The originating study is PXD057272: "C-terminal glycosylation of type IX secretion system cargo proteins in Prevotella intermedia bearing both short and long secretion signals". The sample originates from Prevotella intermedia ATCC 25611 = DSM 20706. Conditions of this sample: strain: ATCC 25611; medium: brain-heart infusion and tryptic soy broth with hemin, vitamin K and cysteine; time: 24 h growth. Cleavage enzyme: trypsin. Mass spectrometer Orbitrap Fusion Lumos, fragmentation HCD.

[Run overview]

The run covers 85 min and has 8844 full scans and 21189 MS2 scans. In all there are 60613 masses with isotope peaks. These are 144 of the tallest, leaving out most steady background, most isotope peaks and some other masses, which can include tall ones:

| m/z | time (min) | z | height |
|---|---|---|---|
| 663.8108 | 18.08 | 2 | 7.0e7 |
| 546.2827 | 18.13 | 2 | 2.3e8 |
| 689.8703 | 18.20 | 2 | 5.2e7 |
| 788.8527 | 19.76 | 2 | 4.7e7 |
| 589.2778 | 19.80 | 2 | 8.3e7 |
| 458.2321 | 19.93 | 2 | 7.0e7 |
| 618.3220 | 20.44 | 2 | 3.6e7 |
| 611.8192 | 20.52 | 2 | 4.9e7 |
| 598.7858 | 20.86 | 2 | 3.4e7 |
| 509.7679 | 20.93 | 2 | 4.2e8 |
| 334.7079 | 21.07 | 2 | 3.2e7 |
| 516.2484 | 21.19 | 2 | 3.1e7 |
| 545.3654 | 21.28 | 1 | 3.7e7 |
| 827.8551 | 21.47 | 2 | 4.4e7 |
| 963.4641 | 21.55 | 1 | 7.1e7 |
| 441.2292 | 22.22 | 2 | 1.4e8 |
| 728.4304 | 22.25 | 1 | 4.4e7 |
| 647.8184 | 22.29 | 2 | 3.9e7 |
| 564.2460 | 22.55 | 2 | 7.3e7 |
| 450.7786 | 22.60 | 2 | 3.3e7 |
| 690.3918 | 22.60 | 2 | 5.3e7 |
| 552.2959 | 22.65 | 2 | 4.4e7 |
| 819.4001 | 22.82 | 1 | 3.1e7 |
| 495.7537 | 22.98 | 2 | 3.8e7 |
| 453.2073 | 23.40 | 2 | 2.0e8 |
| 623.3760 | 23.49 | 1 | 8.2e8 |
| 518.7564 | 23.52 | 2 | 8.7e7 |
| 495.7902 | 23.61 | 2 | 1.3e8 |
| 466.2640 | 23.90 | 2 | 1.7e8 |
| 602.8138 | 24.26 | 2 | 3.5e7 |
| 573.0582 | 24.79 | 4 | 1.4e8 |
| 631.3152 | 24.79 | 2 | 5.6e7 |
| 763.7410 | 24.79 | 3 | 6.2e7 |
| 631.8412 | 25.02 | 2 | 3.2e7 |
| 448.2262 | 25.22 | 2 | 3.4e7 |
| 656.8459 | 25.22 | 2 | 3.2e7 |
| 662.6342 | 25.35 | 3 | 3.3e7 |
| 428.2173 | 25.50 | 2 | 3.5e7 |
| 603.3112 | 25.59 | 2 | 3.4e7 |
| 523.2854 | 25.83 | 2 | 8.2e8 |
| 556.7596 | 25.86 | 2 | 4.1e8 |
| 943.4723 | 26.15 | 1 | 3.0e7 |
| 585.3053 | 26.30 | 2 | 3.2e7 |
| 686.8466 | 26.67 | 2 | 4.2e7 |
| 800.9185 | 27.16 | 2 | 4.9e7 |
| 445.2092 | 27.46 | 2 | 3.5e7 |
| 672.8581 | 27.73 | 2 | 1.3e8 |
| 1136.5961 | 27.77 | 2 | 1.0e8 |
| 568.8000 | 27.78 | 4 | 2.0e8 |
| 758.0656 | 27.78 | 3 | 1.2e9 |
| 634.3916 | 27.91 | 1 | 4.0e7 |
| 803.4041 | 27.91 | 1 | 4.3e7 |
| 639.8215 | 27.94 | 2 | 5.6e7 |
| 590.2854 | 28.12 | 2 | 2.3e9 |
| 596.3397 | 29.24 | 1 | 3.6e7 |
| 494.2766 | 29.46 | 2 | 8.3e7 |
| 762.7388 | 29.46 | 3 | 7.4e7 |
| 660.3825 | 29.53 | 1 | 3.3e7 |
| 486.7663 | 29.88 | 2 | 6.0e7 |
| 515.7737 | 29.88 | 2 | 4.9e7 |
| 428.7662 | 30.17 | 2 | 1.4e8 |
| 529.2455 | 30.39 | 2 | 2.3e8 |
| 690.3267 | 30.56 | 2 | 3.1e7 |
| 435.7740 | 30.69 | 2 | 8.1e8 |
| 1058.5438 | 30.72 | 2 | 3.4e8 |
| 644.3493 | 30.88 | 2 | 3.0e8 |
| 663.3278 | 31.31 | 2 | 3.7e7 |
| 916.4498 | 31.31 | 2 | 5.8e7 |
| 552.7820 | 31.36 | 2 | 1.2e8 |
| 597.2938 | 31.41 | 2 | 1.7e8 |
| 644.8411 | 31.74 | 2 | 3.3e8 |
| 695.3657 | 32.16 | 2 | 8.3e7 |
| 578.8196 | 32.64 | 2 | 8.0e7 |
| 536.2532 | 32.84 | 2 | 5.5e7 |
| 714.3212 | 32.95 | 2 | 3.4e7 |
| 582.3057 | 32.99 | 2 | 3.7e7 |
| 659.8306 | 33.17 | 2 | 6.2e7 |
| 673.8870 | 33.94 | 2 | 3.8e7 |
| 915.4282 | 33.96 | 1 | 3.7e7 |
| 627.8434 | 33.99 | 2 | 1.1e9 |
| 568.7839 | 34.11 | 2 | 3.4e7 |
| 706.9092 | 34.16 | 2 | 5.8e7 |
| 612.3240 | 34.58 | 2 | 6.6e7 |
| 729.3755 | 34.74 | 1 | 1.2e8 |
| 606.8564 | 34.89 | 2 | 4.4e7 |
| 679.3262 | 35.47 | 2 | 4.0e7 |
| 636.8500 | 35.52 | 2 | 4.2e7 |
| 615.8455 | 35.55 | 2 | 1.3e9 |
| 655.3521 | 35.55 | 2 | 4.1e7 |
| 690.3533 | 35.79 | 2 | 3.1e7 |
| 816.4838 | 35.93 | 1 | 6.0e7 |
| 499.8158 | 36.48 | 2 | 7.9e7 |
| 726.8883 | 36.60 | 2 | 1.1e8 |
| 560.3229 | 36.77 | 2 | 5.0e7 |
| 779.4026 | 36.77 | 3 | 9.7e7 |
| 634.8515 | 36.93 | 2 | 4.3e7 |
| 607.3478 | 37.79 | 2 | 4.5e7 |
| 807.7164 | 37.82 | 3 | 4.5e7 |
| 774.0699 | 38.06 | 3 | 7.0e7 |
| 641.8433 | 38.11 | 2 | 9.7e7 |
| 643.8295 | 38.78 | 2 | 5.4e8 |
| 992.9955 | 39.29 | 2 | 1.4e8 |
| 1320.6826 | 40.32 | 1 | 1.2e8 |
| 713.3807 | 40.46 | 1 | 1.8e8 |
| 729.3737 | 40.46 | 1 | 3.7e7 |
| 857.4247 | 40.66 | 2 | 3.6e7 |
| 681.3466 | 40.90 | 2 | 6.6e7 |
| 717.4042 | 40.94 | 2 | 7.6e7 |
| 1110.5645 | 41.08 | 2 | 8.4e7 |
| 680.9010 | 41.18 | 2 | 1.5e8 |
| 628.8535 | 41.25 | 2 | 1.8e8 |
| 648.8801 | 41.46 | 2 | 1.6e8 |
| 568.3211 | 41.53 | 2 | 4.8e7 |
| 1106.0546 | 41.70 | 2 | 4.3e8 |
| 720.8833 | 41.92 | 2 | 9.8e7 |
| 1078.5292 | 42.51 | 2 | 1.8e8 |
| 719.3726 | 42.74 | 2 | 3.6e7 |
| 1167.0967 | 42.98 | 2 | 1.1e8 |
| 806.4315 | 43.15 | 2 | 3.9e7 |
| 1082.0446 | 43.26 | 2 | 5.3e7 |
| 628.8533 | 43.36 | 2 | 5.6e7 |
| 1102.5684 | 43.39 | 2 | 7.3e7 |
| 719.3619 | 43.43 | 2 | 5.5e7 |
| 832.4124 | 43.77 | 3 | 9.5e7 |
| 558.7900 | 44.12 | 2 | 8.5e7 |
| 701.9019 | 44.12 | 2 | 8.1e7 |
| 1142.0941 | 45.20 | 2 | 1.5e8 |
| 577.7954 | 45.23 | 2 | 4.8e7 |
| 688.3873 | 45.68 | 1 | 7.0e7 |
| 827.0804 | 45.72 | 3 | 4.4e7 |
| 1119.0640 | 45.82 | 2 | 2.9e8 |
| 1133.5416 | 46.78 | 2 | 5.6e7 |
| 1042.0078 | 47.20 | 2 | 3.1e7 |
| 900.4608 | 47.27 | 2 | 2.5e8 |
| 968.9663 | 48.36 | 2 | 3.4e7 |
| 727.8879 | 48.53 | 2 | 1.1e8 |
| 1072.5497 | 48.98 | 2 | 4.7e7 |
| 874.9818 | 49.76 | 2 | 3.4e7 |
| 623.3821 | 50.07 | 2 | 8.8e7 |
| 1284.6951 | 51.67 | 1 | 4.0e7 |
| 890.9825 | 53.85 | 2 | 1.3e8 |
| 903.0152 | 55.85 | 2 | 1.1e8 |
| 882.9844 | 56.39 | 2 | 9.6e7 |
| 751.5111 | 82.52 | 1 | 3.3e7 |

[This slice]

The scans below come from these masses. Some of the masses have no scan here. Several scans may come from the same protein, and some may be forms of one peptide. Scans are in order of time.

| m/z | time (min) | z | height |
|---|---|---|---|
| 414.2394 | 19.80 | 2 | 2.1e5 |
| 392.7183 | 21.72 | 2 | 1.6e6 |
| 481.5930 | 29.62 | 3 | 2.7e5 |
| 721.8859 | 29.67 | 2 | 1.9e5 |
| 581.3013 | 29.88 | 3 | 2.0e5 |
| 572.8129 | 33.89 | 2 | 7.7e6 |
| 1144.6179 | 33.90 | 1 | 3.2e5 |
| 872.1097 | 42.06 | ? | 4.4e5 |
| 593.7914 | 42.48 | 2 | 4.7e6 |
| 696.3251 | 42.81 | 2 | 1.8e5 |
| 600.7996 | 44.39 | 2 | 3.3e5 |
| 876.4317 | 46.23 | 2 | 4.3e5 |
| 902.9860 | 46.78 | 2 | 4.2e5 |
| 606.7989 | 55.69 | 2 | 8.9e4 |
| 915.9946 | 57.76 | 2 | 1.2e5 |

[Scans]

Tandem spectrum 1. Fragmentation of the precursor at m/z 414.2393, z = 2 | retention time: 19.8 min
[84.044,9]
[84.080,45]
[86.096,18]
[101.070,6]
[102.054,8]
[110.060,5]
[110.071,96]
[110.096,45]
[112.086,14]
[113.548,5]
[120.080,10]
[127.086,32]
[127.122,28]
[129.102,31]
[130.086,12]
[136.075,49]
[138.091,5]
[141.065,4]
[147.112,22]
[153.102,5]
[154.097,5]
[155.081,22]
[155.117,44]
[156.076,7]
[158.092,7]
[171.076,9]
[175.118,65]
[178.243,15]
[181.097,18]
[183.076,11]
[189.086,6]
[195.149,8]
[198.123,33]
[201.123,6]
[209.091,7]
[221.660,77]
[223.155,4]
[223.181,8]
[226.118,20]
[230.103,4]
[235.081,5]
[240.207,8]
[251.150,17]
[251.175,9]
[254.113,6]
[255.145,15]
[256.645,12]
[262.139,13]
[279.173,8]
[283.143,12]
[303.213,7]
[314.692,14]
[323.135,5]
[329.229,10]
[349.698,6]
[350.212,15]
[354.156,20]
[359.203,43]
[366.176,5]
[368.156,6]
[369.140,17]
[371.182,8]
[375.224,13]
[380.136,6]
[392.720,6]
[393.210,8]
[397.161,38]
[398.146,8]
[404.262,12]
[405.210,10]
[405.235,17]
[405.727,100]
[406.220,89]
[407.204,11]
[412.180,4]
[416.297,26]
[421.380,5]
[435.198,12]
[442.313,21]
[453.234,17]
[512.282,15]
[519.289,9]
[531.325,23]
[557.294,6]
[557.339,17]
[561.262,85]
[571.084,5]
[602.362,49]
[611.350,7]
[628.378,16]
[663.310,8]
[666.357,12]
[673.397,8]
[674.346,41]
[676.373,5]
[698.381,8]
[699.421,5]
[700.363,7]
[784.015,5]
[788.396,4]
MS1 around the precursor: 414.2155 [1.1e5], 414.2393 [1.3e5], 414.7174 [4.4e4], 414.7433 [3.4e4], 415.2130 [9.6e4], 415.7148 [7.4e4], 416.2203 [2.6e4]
Assignments: nothing assigned
Best match: unassigned

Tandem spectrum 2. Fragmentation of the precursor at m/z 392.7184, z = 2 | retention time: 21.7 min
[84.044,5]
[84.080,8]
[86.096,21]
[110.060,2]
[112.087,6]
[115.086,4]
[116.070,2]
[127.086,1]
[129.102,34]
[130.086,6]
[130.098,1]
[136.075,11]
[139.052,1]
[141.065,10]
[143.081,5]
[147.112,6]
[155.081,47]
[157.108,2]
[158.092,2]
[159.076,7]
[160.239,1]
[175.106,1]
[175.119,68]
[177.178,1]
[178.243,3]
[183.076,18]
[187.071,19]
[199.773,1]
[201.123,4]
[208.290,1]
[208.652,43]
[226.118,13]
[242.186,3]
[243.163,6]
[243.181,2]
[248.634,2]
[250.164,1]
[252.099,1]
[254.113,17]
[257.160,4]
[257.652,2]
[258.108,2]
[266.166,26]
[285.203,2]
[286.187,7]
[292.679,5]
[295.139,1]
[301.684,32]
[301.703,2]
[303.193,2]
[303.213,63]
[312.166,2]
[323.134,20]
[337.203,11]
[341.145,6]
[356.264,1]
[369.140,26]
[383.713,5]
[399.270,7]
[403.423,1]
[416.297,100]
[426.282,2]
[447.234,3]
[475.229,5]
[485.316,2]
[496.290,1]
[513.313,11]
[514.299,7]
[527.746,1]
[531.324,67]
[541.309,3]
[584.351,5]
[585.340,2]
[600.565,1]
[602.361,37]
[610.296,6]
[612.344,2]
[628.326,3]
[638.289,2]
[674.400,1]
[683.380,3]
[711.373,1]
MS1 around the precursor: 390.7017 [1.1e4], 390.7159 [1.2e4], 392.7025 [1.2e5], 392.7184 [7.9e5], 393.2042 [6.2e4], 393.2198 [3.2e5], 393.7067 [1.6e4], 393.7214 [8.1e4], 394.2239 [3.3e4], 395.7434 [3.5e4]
Assignments: y1 +R at 175.119; y2 +K at 303.213; y3 +L at 416.297; y4 +D at 531.324; y4²⁺ at 266.166; y5 +A at 602.361; y5²⁺ at 301.684; y6²⁺ +A at 337.203; b2 +[-17.0265]-QA at 183.076; b3 +A at 254.113; b4 +D at 369.140; y1-H2O at 157.108; y1-NH3 at 158.092; y2-H2O at 285.203; y2-NH3 at 286.187; y3-NH3 at 399.270; y4-H2O at 513.313; y4-NH3 at 514.299; y4-H2O²⁺ at 257.160; y4-NH3²⁺ at 257.652; y5-H2O at 584.351; y5-NH3 at 585.340; y5-H2O²⁺ at 292.679; a1 at 84.044; a2 at 155.081; a3 at 226.118; a4 at 341.145; parent-H2O²⁺ at 383.713; internal AA-CO at 115.086; internal AA at 143.081; internal AD-CO at 159.076; internal AD at 187.071; internal LK at 242.186; internal AAD at 258.108; immonium K-NH3 at 84.080; immonium L/I at 86.096; immonium R-NH3 at 112.087
Best match: [-17.0265]-QAADLKR
ID confidence: confident, 99%

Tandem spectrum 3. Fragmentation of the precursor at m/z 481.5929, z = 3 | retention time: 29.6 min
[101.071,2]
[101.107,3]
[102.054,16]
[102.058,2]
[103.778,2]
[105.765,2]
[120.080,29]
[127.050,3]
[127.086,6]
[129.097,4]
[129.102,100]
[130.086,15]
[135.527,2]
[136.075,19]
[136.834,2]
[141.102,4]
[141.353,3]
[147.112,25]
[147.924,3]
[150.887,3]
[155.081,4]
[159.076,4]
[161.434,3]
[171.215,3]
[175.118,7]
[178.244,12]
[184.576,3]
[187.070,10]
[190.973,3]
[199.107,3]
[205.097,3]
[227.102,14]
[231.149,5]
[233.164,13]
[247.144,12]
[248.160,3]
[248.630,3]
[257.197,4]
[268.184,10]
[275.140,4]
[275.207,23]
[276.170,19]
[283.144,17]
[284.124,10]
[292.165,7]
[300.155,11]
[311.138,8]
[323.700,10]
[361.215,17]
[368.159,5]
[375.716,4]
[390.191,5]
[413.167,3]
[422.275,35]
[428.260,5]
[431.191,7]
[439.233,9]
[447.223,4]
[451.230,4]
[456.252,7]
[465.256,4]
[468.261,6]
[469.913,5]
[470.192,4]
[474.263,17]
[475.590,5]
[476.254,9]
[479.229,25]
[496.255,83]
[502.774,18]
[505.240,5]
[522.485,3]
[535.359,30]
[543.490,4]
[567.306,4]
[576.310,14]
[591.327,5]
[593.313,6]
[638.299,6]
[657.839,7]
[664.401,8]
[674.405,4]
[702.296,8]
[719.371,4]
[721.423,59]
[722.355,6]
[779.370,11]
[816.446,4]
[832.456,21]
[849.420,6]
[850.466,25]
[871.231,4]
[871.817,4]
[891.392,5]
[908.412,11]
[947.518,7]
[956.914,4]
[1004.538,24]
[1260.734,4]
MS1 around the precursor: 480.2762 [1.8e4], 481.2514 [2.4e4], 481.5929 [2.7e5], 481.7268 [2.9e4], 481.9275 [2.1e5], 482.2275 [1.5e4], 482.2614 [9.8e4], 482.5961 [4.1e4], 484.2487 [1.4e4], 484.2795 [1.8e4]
Assignments: y1 +K at 147.112; y2 +K at 275.207; y3 +F at 422.275; y4 +L at 535.359; y4²⁺ at 268.184; y5 +E at 664.401; y6 +G at 721.423; y6²⁺ at 361.215; y7 +E at 850.466; y8 +P at 947.518; y8²⁺ at 474.263; y9 +G at 1004.538; y9²⁺ at 502.774; y10²⁺ +F at 576.310; y11²⁺ +Y at 657.839; b2 +KY at 292.165; b3 +F at 439.233; b4 +G at 496.255; b4²⁺ at 248.630; b5 +P at 593.313; b6 +E at 722.355; b7 +G at 779.370; b7²⁺ at 390.191; b8 +E at 908.412; y1-H2O at 129.102; y1-NH3 at 130.086; y2-H2O at 257.197; y5-H2O²⁺ at 323.700; y7-H2O at 832.456; y8-H2O²⁺ at 465.256; y10-H2O²⁺ at 567.306; b2-NH3 at 275.140; b4-NH3 at 479.229; b8-NH3 at 891.392; a1 at 101.107; a4 at 468.261; parent-H2O³⁺ at 475.590; internal GP-CO at 127.086; internal GP at 155.081; internal EG-CO at 159.076; internal EG at 187.070; internal PE-CO at 199.107; internal FG at 205.097; internal PE at 227.102; internal FK at 276.170; internal YF-CO at 283.144; internal GPE at 284.124; internal GEL at 300.155; internal YF at 311.138; internal YFG at 368.159; internal PEGE at 413.167; internal FGPE at 431.191; internal GELF at 447.223; immonium E at 102.054; immonium F at 120.080; immonium Y at 136.075
Best match: KYFGPEGELFKK
ID confidence: confident, 99%

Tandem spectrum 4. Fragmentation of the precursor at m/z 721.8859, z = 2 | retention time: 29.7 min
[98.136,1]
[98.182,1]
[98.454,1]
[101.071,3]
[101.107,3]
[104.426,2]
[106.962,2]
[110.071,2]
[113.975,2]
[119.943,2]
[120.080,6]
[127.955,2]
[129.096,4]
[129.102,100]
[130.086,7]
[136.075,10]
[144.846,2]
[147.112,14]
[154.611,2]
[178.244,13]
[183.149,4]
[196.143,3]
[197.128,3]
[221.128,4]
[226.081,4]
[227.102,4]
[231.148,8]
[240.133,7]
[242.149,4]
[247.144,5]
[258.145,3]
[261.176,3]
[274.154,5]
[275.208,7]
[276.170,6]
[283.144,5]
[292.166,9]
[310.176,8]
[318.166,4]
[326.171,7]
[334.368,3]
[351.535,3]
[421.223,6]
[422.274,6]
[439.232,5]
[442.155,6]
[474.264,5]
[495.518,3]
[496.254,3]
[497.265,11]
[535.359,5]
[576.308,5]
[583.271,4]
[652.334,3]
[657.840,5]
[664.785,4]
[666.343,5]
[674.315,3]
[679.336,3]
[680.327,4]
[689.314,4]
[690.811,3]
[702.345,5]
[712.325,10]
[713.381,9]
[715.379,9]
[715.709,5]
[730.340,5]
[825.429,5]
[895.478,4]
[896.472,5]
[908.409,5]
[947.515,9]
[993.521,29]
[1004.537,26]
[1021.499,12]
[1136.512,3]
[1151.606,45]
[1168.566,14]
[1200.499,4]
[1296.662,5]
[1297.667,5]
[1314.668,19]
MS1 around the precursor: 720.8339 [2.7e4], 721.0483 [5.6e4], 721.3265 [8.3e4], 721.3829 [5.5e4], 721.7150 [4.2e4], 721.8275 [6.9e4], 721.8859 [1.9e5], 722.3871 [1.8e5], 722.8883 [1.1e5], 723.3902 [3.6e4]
Same neutral mass as scan 3, at another charge and at about the same time. The peaks in common include scan 3's y2, y3, y4, y8, y8²⁺, y9, y10²⁺ and y11²⁺.
Assignments: y1 +K at 147.112; y2 +K at 275.208; y3 +F at 422.274; y4 +L at 535.359; y8 at 947.515; y8²⁺ at 474.264; y9 +G at 1004.537; y10 +F at 1151.606; y10²⁺ at 576.308; y11 +Y at 1314.668; y11²⁺ at 657.840; b2 +KY at 292.166; b3 +F at 439.232; b4 +G at 496.254; b8 at 908.409; b9 +L at 1021.499; b10 +F at 1168.566; b11 +K at 1296.662; y1-H2O at 129.102; y1-NH3 at 130.086; b2-H2O at 274.154; b3-H2O at 421.223; a1 at 101.107; parent-NH3²⁺ at 713.381; internal PE at 227.102; internal FK at 276.170; immonium F at 120.080; immonium Y at 136.075; b11 iso1 at 1297.667
Best match: KYFGPEGELFKK
ID confidence: confident, 99%

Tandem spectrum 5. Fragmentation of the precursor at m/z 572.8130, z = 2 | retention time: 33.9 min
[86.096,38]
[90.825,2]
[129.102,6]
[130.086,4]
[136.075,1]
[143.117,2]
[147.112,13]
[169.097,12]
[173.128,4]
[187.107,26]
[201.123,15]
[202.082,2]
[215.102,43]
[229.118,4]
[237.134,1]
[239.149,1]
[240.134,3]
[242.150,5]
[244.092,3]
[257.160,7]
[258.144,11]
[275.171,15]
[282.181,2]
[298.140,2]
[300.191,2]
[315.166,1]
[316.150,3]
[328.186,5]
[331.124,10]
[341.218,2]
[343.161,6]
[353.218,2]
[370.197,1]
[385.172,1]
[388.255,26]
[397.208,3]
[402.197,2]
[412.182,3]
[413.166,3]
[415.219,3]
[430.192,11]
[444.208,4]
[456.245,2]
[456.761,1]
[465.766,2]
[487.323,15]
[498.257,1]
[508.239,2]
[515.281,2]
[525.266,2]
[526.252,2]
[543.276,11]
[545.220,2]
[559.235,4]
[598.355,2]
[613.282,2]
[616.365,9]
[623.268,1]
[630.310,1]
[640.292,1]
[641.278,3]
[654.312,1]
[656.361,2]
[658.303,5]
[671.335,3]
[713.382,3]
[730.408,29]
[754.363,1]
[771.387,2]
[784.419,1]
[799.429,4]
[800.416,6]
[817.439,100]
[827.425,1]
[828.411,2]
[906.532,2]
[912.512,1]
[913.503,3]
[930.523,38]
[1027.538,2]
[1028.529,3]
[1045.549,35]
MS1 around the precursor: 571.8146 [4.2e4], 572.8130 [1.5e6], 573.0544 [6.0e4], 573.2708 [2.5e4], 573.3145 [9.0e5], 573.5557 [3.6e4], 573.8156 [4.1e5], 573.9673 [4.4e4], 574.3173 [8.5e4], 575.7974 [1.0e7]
Assignments: y1 +K at 147.112; y2 +Q at 275.171; y3 +L at 388.255; y4 +V at 487.323; y5 +E at 616.365; y6 +N at 730.408; y7 +S at 817.439; y8 +I at 930.523; y8²⁺ at 465.766; y9 +D at 1045.549; b2 +VD at 215.102; b3 +I at 328.186; b4 +S at 415.219; b6 +NE at 658.303; y1-H2O at 129.102; y1-NH3 at 130.086; y2-H2O at 257.160; y2-NH3 at 258.144; y5-H2O at 598.355; y6-NH3 at 713.382; y7-H2O at 799.429; y7-NH3 at 800.416; y8-H2O at 912.512; y8-NH3 at 913.503; y8-H2O²⁺ at 456.761; y9-H2O at 1027.538; y9-NH3 at 1028.529; b4-H2O at 397.208; b6-H2O at 640.292; b6-NH3 at 641.278; a2 at 187.107; a3 at 300.191; a6 at 630.310; internal IS-CO at 173.128; internal IS at 201.123; internal SN at 202.082; internal DI at 229.118; internal LQ at 242.150; internal NE at 244.092; internal DIS-H2O at 298.140; internal ISN at 315.166; internal DIS at 316.150; internal SNE at 331.124; internal VLQ at 341.218; internal NEV at 343.161; internal DISN at 430.192; internal ISNE at 444.208; internal NEVL at 456.245; immonium L/I at 86.096
Best match: VDISNEVLQK
ID confidence: confident, 99%

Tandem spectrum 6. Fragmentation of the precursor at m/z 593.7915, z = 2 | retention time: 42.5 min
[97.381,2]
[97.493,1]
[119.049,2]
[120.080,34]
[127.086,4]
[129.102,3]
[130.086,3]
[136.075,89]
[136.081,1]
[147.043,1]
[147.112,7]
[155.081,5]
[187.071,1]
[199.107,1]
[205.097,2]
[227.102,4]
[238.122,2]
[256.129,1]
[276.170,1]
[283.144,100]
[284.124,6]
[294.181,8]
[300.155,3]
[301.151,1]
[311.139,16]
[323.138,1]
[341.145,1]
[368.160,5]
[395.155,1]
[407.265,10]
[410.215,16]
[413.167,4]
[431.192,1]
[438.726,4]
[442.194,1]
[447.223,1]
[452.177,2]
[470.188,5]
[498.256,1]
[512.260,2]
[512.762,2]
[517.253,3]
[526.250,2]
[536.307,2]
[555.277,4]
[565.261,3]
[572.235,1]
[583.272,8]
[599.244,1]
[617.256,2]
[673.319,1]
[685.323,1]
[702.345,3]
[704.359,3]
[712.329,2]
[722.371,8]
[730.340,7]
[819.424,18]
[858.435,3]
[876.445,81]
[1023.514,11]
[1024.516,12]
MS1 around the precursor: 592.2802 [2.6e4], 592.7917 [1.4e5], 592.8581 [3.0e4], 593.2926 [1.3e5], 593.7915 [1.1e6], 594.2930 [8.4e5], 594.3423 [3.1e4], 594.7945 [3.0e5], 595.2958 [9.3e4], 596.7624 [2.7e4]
Assignments: y1 +K at 147.112; y2 +F at 294.181; y3 +L at 407.265; y4 +E at 536.307; y6 +EG at 722.371; y7 +P at 819.424; y7²⁺ at 410.215; y8 +G at 876.445; y8²⁺ at 438.726; y9 +F at 1023.514; y9²⁺ at 512.260; b2 +YF at 311.139; b3 +G at 368.160; y1-H2O at 129.102; y1-NH3 at 130.086; y2-H2O at 276.170; y6-H2O at 704.359; y8-H2O at 858.435; a2 at 283.144; internal GP-CO at 127.086; internal GP at 155.081; internal EG at 187.071; internal PE-CO at 199.107; internal FG at 205.097; internal PE at 227.102; internal GPE at 284.124; internal GEL at 300.155; internal GPEG at 341.145; internal PEGE at 413.167; internal FGPE at 431.192; internal GELF at 447.223; internal PEGEL at 526.250; internal PEGELF at 673.319; immonium F at 120.080; immonium Y at 136.075; y9 iso1 at 1024.516
Best match: YFGPEGELFK
ID confidence: confident, 99%

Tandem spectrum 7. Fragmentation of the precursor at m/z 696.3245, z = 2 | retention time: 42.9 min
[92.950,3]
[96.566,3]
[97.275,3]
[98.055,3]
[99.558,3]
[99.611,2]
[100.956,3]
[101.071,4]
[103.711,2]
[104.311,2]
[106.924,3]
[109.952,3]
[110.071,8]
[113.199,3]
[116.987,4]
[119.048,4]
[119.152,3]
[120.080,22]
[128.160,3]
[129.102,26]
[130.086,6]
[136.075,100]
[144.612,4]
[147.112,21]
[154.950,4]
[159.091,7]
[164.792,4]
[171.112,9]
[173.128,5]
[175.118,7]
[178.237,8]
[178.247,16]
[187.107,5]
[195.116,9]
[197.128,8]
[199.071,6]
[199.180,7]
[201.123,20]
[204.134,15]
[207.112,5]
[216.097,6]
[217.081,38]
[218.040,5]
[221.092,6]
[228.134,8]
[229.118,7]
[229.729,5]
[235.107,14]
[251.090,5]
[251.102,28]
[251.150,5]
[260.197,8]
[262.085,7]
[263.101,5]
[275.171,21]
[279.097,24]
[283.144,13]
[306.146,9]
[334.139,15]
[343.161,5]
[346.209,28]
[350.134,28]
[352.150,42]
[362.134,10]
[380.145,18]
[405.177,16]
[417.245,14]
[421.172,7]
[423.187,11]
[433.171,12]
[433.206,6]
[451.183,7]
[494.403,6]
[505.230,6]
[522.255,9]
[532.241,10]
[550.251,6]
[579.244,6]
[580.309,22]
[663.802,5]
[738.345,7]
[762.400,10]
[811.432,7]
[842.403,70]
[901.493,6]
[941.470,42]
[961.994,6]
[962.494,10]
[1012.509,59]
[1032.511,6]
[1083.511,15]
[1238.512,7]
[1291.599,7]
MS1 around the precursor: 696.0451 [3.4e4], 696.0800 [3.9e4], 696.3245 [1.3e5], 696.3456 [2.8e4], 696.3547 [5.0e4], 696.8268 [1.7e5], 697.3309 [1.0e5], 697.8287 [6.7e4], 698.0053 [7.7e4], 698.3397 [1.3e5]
Assignments: y1 +K at 147.112; y2 +G at 204.134; y3 +A at 275.171; y4 +A at 346.209; y5 +A at 417.245; y6 +Y at 580.309; y8 +FD at 842.403; y9 +V at 941.470; y10 +A at 1012.509; b2 +TD at 217.081; b3 +Y at 380.145; b4 +A at 451.183; b5 +V at 550.251; y1-H2O at 129.102; y1-NH3 at 130.086; y2-NH3 at 187.107; b2-H2O at 199.071; b3-H2O at 362.134; b4-H2O at 433.171; b5-H2O at 532.241; a3 at 352.150; a4 at 423.187; a5 at 522.255; internal AV at 171.112; internal YA-CO at 207.112; internal YA at 235.107; internal DY-CO at 251.102; internal FD at 263.101; internal DY at 279.097; internal YAA at 306.146; internal DYA at 350.134; internal DYAA at 421.172; internal AVFD at 433.206; immonium F at 120.080; immonium Y at 136.075
Best match: TDYAVFDYAAAGK
ID confidence: confident, 99%

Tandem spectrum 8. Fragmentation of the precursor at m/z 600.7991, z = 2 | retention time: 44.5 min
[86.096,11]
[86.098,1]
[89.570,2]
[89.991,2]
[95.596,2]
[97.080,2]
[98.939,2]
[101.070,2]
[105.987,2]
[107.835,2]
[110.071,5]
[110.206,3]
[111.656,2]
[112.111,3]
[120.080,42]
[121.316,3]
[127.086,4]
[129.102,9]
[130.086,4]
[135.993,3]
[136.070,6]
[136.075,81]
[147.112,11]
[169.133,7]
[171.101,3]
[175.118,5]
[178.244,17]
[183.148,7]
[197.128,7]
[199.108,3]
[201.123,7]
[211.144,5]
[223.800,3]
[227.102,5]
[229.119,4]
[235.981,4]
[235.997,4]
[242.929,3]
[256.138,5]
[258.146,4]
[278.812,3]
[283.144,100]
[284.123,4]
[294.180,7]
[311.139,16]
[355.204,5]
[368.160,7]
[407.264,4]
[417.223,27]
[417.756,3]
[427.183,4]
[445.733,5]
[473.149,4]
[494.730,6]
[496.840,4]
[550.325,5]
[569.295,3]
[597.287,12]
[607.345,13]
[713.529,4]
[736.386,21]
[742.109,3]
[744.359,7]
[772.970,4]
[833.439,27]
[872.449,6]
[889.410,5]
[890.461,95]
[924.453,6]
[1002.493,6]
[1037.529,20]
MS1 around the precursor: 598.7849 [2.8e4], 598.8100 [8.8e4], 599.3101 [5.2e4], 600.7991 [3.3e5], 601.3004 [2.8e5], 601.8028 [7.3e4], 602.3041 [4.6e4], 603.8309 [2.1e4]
Against scan 6, the neutral mass is about 14.02 Da heavier. Recurring here: that scan's b2, b3, y1, y2 and y3. Moved by the same mass, divided by the ion's charge: that scan's y4 to 550.325, y6 to 736.386, y7 to 833.439, y7²⁺ to 417.223, y8 to 890.461.
Assignments: y1 +K at 147.112; y2 +F at 294.180; y3 +L at 407.264; y4 +E[+14.0157] at 550.325; y5 +G at 607.345; y6 +E at 736.386; y7 +P at 833.439; y7²⁺ at 417.223; y8 +G at 890.461; y8²⁺ at 445.733; y9 +F at 1037.529; b2 +YF at 311.139; b3 +G at 368.160; y1-H2O at 129.102; y1-NH3 at 130.086; y8-H2O at 872.449; b8-H2O at 889.410; a2 at 283.144; internal PE-CO at 199.108; internal PE at 227.102; internal GPE at 284.123; internal PEGE[+14.0157] at 427.183; immonium L/I at 86.096; immonium F at 120.080; immonium Y at 136.075
Best match: YFGPEGE[+14.0157]LFK
ID confidence: probable, 90%

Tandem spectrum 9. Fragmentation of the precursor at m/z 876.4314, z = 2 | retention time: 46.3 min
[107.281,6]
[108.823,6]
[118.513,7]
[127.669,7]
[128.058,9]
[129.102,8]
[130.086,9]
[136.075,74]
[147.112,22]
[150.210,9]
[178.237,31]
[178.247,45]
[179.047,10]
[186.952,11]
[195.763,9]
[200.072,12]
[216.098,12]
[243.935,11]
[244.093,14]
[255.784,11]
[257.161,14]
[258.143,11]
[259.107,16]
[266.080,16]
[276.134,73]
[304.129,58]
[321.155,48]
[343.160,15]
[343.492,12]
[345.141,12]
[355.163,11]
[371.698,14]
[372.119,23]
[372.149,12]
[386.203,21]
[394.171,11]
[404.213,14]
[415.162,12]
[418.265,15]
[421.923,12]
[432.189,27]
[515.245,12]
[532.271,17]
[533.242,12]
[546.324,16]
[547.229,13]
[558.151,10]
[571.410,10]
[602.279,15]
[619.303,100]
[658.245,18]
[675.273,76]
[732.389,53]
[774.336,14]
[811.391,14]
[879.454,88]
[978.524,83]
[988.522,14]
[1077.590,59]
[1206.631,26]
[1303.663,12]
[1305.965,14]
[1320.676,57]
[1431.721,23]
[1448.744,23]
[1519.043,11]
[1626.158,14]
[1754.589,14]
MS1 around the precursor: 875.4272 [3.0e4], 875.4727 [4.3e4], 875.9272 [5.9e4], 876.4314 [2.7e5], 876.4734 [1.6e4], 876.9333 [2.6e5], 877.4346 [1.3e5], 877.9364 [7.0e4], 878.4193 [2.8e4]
Assignments: y1 +K at 147.112; y3 +EQ at 404.213; y4 +Q at 532.271; y5 +S at 619.303; y6 +L at 732.389; y7 +F at 879.454; y8 +V at 978.524; y9 +V at 1077.590; y10 +E at 1206.631; y11 +N at 1320.676; y12 +Q at 1448.744; b2 +[+26.0157]-NY at 304.129; b3 +Q at 432.189; b5 +NE at 675.273; b6 +V at 774.336; y1-H2O at 129.102; y1-NH3 at 130.086; y2-H2O at 257.161; y2-NH3 at 258.143; y3-H2O at 386.203; y4-NH3 at 515.245; y5-NH3 at 602.279; y12-NH3 at 1431.721; b3-NH3 at 415.162; b5-NH3 at 658.245; a2 at 276.134; internal SQ at 216.098; internal NE at 244.093; internal NEV at 343.160; internal SQE at 345.141; internal QNE at 372.149; immonium Y at 136.075
Best match: [+26.0157]-NYQNEVVFLSQEQK
ID confidence: likely, 75%

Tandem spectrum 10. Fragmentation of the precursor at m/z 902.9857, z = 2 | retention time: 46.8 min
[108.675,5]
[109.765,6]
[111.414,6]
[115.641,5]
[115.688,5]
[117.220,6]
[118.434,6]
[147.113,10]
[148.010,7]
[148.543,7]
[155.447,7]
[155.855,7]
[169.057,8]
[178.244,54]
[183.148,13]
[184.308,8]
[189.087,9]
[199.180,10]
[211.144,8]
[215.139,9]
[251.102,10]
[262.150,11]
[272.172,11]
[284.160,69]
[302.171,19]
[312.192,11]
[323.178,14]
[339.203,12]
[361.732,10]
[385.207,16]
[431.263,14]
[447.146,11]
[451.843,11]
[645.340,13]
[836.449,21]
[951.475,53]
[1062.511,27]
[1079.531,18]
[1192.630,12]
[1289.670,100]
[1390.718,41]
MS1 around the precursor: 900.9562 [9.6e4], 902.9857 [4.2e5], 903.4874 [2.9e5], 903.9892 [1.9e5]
Assignments: y1 +K at 147.113; y4 +NAV at 431.263; y7 +EIY at 836.449; y8 +D at 951.475; y9 +Q at 1079.531; y11 +PI at 1289.670; y11²⁺ at 645.340; y12 +T at 1390.718; b2 +TS at 189.087; b3 +L at 302.171; y9-NH3 at 1062.511; b3-H2O at 284.160; internal PI-CO at 183.148; internal PI at 211.144; internal IT at 215.139; internal ITP at 312.192; internal PIQ at 339.203
Best match: TSLITPIQDEIYNAVK
ID confidence: confident, 99%

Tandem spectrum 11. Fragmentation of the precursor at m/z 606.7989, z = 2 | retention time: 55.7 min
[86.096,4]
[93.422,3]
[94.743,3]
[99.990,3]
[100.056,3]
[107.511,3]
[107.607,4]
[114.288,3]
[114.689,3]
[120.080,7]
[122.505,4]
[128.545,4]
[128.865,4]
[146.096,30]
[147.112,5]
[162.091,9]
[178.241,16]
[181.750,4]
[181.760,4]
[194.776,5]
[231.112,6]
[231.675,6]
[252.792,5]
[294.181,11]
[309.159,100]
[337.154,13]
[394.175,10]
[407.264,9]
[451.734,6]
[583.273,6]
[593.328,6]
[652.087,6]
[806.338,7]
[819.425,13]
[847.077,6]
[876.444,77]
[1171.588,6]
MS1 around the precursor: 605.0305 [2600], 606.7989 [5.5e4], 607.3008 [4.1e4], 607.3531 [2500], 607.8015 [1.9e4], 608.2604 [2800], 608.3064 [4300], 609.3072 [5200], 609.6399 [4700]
Relative to scan 6, the neutral mass is about 26.01 Da heavier. The peaks in common include that scan's y1, y2, y3, y7 and y8. Shifted by that mass: that scan's b2 to 337.154, b3 to 394.175.
Assignments: y1 +K at 147.112; y2 +F at 294.181; y3 +L at 407.264; y5 +GE at 593.328; y7 +PE at 819.425; y8 +G at 876.444; b2 +[+26.0157]-YF at 337.154; b3 +G at 394.175; b7 at 806.338; a1 at 162.091; a2 at 309.159; immonium L/I at 86.096; immonium F at 120.080
Best match: [+26.0157]-YFGPEGELFK
ID confidence: likely, 80%

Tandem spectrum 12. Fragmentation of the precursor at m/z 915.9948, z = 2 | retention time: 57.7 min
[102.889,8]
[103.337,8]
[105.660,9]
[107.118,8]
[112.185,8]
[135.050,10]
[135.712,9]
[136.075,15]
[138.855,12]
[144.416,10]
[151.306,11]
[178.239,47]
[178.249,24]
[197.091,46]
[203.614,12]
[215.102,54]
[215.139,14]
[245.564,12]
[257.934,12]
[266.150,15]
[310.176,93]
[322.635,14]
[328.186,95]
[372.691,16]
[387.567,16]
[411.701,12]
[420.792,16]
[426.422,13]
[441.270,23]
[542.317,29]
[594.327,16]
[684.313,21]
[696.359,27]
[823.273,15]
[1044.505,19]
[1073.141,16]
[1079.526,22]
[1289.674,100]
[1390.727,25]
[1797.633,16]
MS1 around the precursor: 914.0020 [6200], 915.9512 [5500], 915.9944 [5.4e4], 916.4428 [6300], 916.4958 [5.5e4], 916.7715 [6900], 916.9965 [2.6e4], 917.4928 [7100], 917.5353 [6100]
Assignments: y5 at 594.327; y9 at 1079.526; y11 +PI at 1289.674; y12 +T at 1390.727; b2 +[+26.0157]-TS at 215.102; b3 +L at 328.186; b4 +I at 441.270; b5 +T at 542.317; b2-H2O at 197.091; b3-H2O at 310.176; internal IT at 215.139; internal PIQDEI at 696.359; immonium Y at 136.075
Best match: [+26.0157]-TSLITPIQDEIYNAVK
ID confidence: possible, 40%

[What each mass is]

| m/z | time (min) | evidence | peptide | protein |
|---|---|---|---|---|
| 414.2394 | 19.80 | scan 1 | unassigned | - |
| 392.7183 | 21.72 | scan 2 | [-17.0265]-QAADLKR | Outer membrane protein H (A0AAD1BFQ7) |
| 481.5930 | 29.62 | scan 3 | KYFGPEGELFKK | Outer membrane protein H (A0AAD1BFQ7) |
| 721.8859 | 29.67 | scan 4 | KYFGPEGELFKK | Outer membrane protein H (A0AAD1BFQ7) |
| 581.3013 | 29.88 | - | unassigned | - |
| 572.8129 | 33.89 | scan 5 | VDISNEVLQK | Outer membrane protein H (A0AAD1BFQ7) |
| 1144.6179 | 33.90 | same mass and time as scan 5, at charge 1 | VDISNEVLQK | Outer membrane protein H (A0AAD1BFQ7) |
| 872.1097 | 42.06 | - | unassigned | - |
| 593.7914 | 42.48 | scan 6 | YFGPEGELFK | Outer membrane protein H (A0AAD1BFQ7) |
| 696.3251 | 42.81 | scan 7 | TDYAVFDYAAAGK | Halomucin (A0A2M8M465) |
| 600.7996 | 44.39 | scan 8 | YFGPEGE[+14.0157]LFK | Outer membrane protein H (A0AAD1BFQ7) |
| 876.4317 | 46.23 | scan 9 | [+26.0157]-NYQNEVVFLSQEQK (uncertain) | Outer membrane protein H (A0AAD1BFQ7), if the peptide is right |
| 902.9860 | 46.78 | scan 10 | TSLITPIQDEIYNAVK | Outer membrane protein H (A0AAD1BFQ7) |
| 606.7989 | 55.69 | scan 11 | [+26.0157]-YFGPEGELFK (uncertain) | Outer membrane protein H (A0AAD1BFQ7), if the peptide is right |
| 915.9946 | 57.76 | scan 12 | [+26.0157]-TSLITPIQDEIYNAVK (only a guess) | Outer membrane protein H (A0AAD1BFQ7), if the peptide is right |

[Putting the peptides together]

- Scans 2, 3, 4, 5, 6, 8 and 10: 5 peptides of Outer membrane protein H (PI172_0086, A0AAD1BFQ7). These scans cover residues 96-114, 116-131 and 159-168 of its 174 residues. Scans 9, 11 and 12 may belong here too.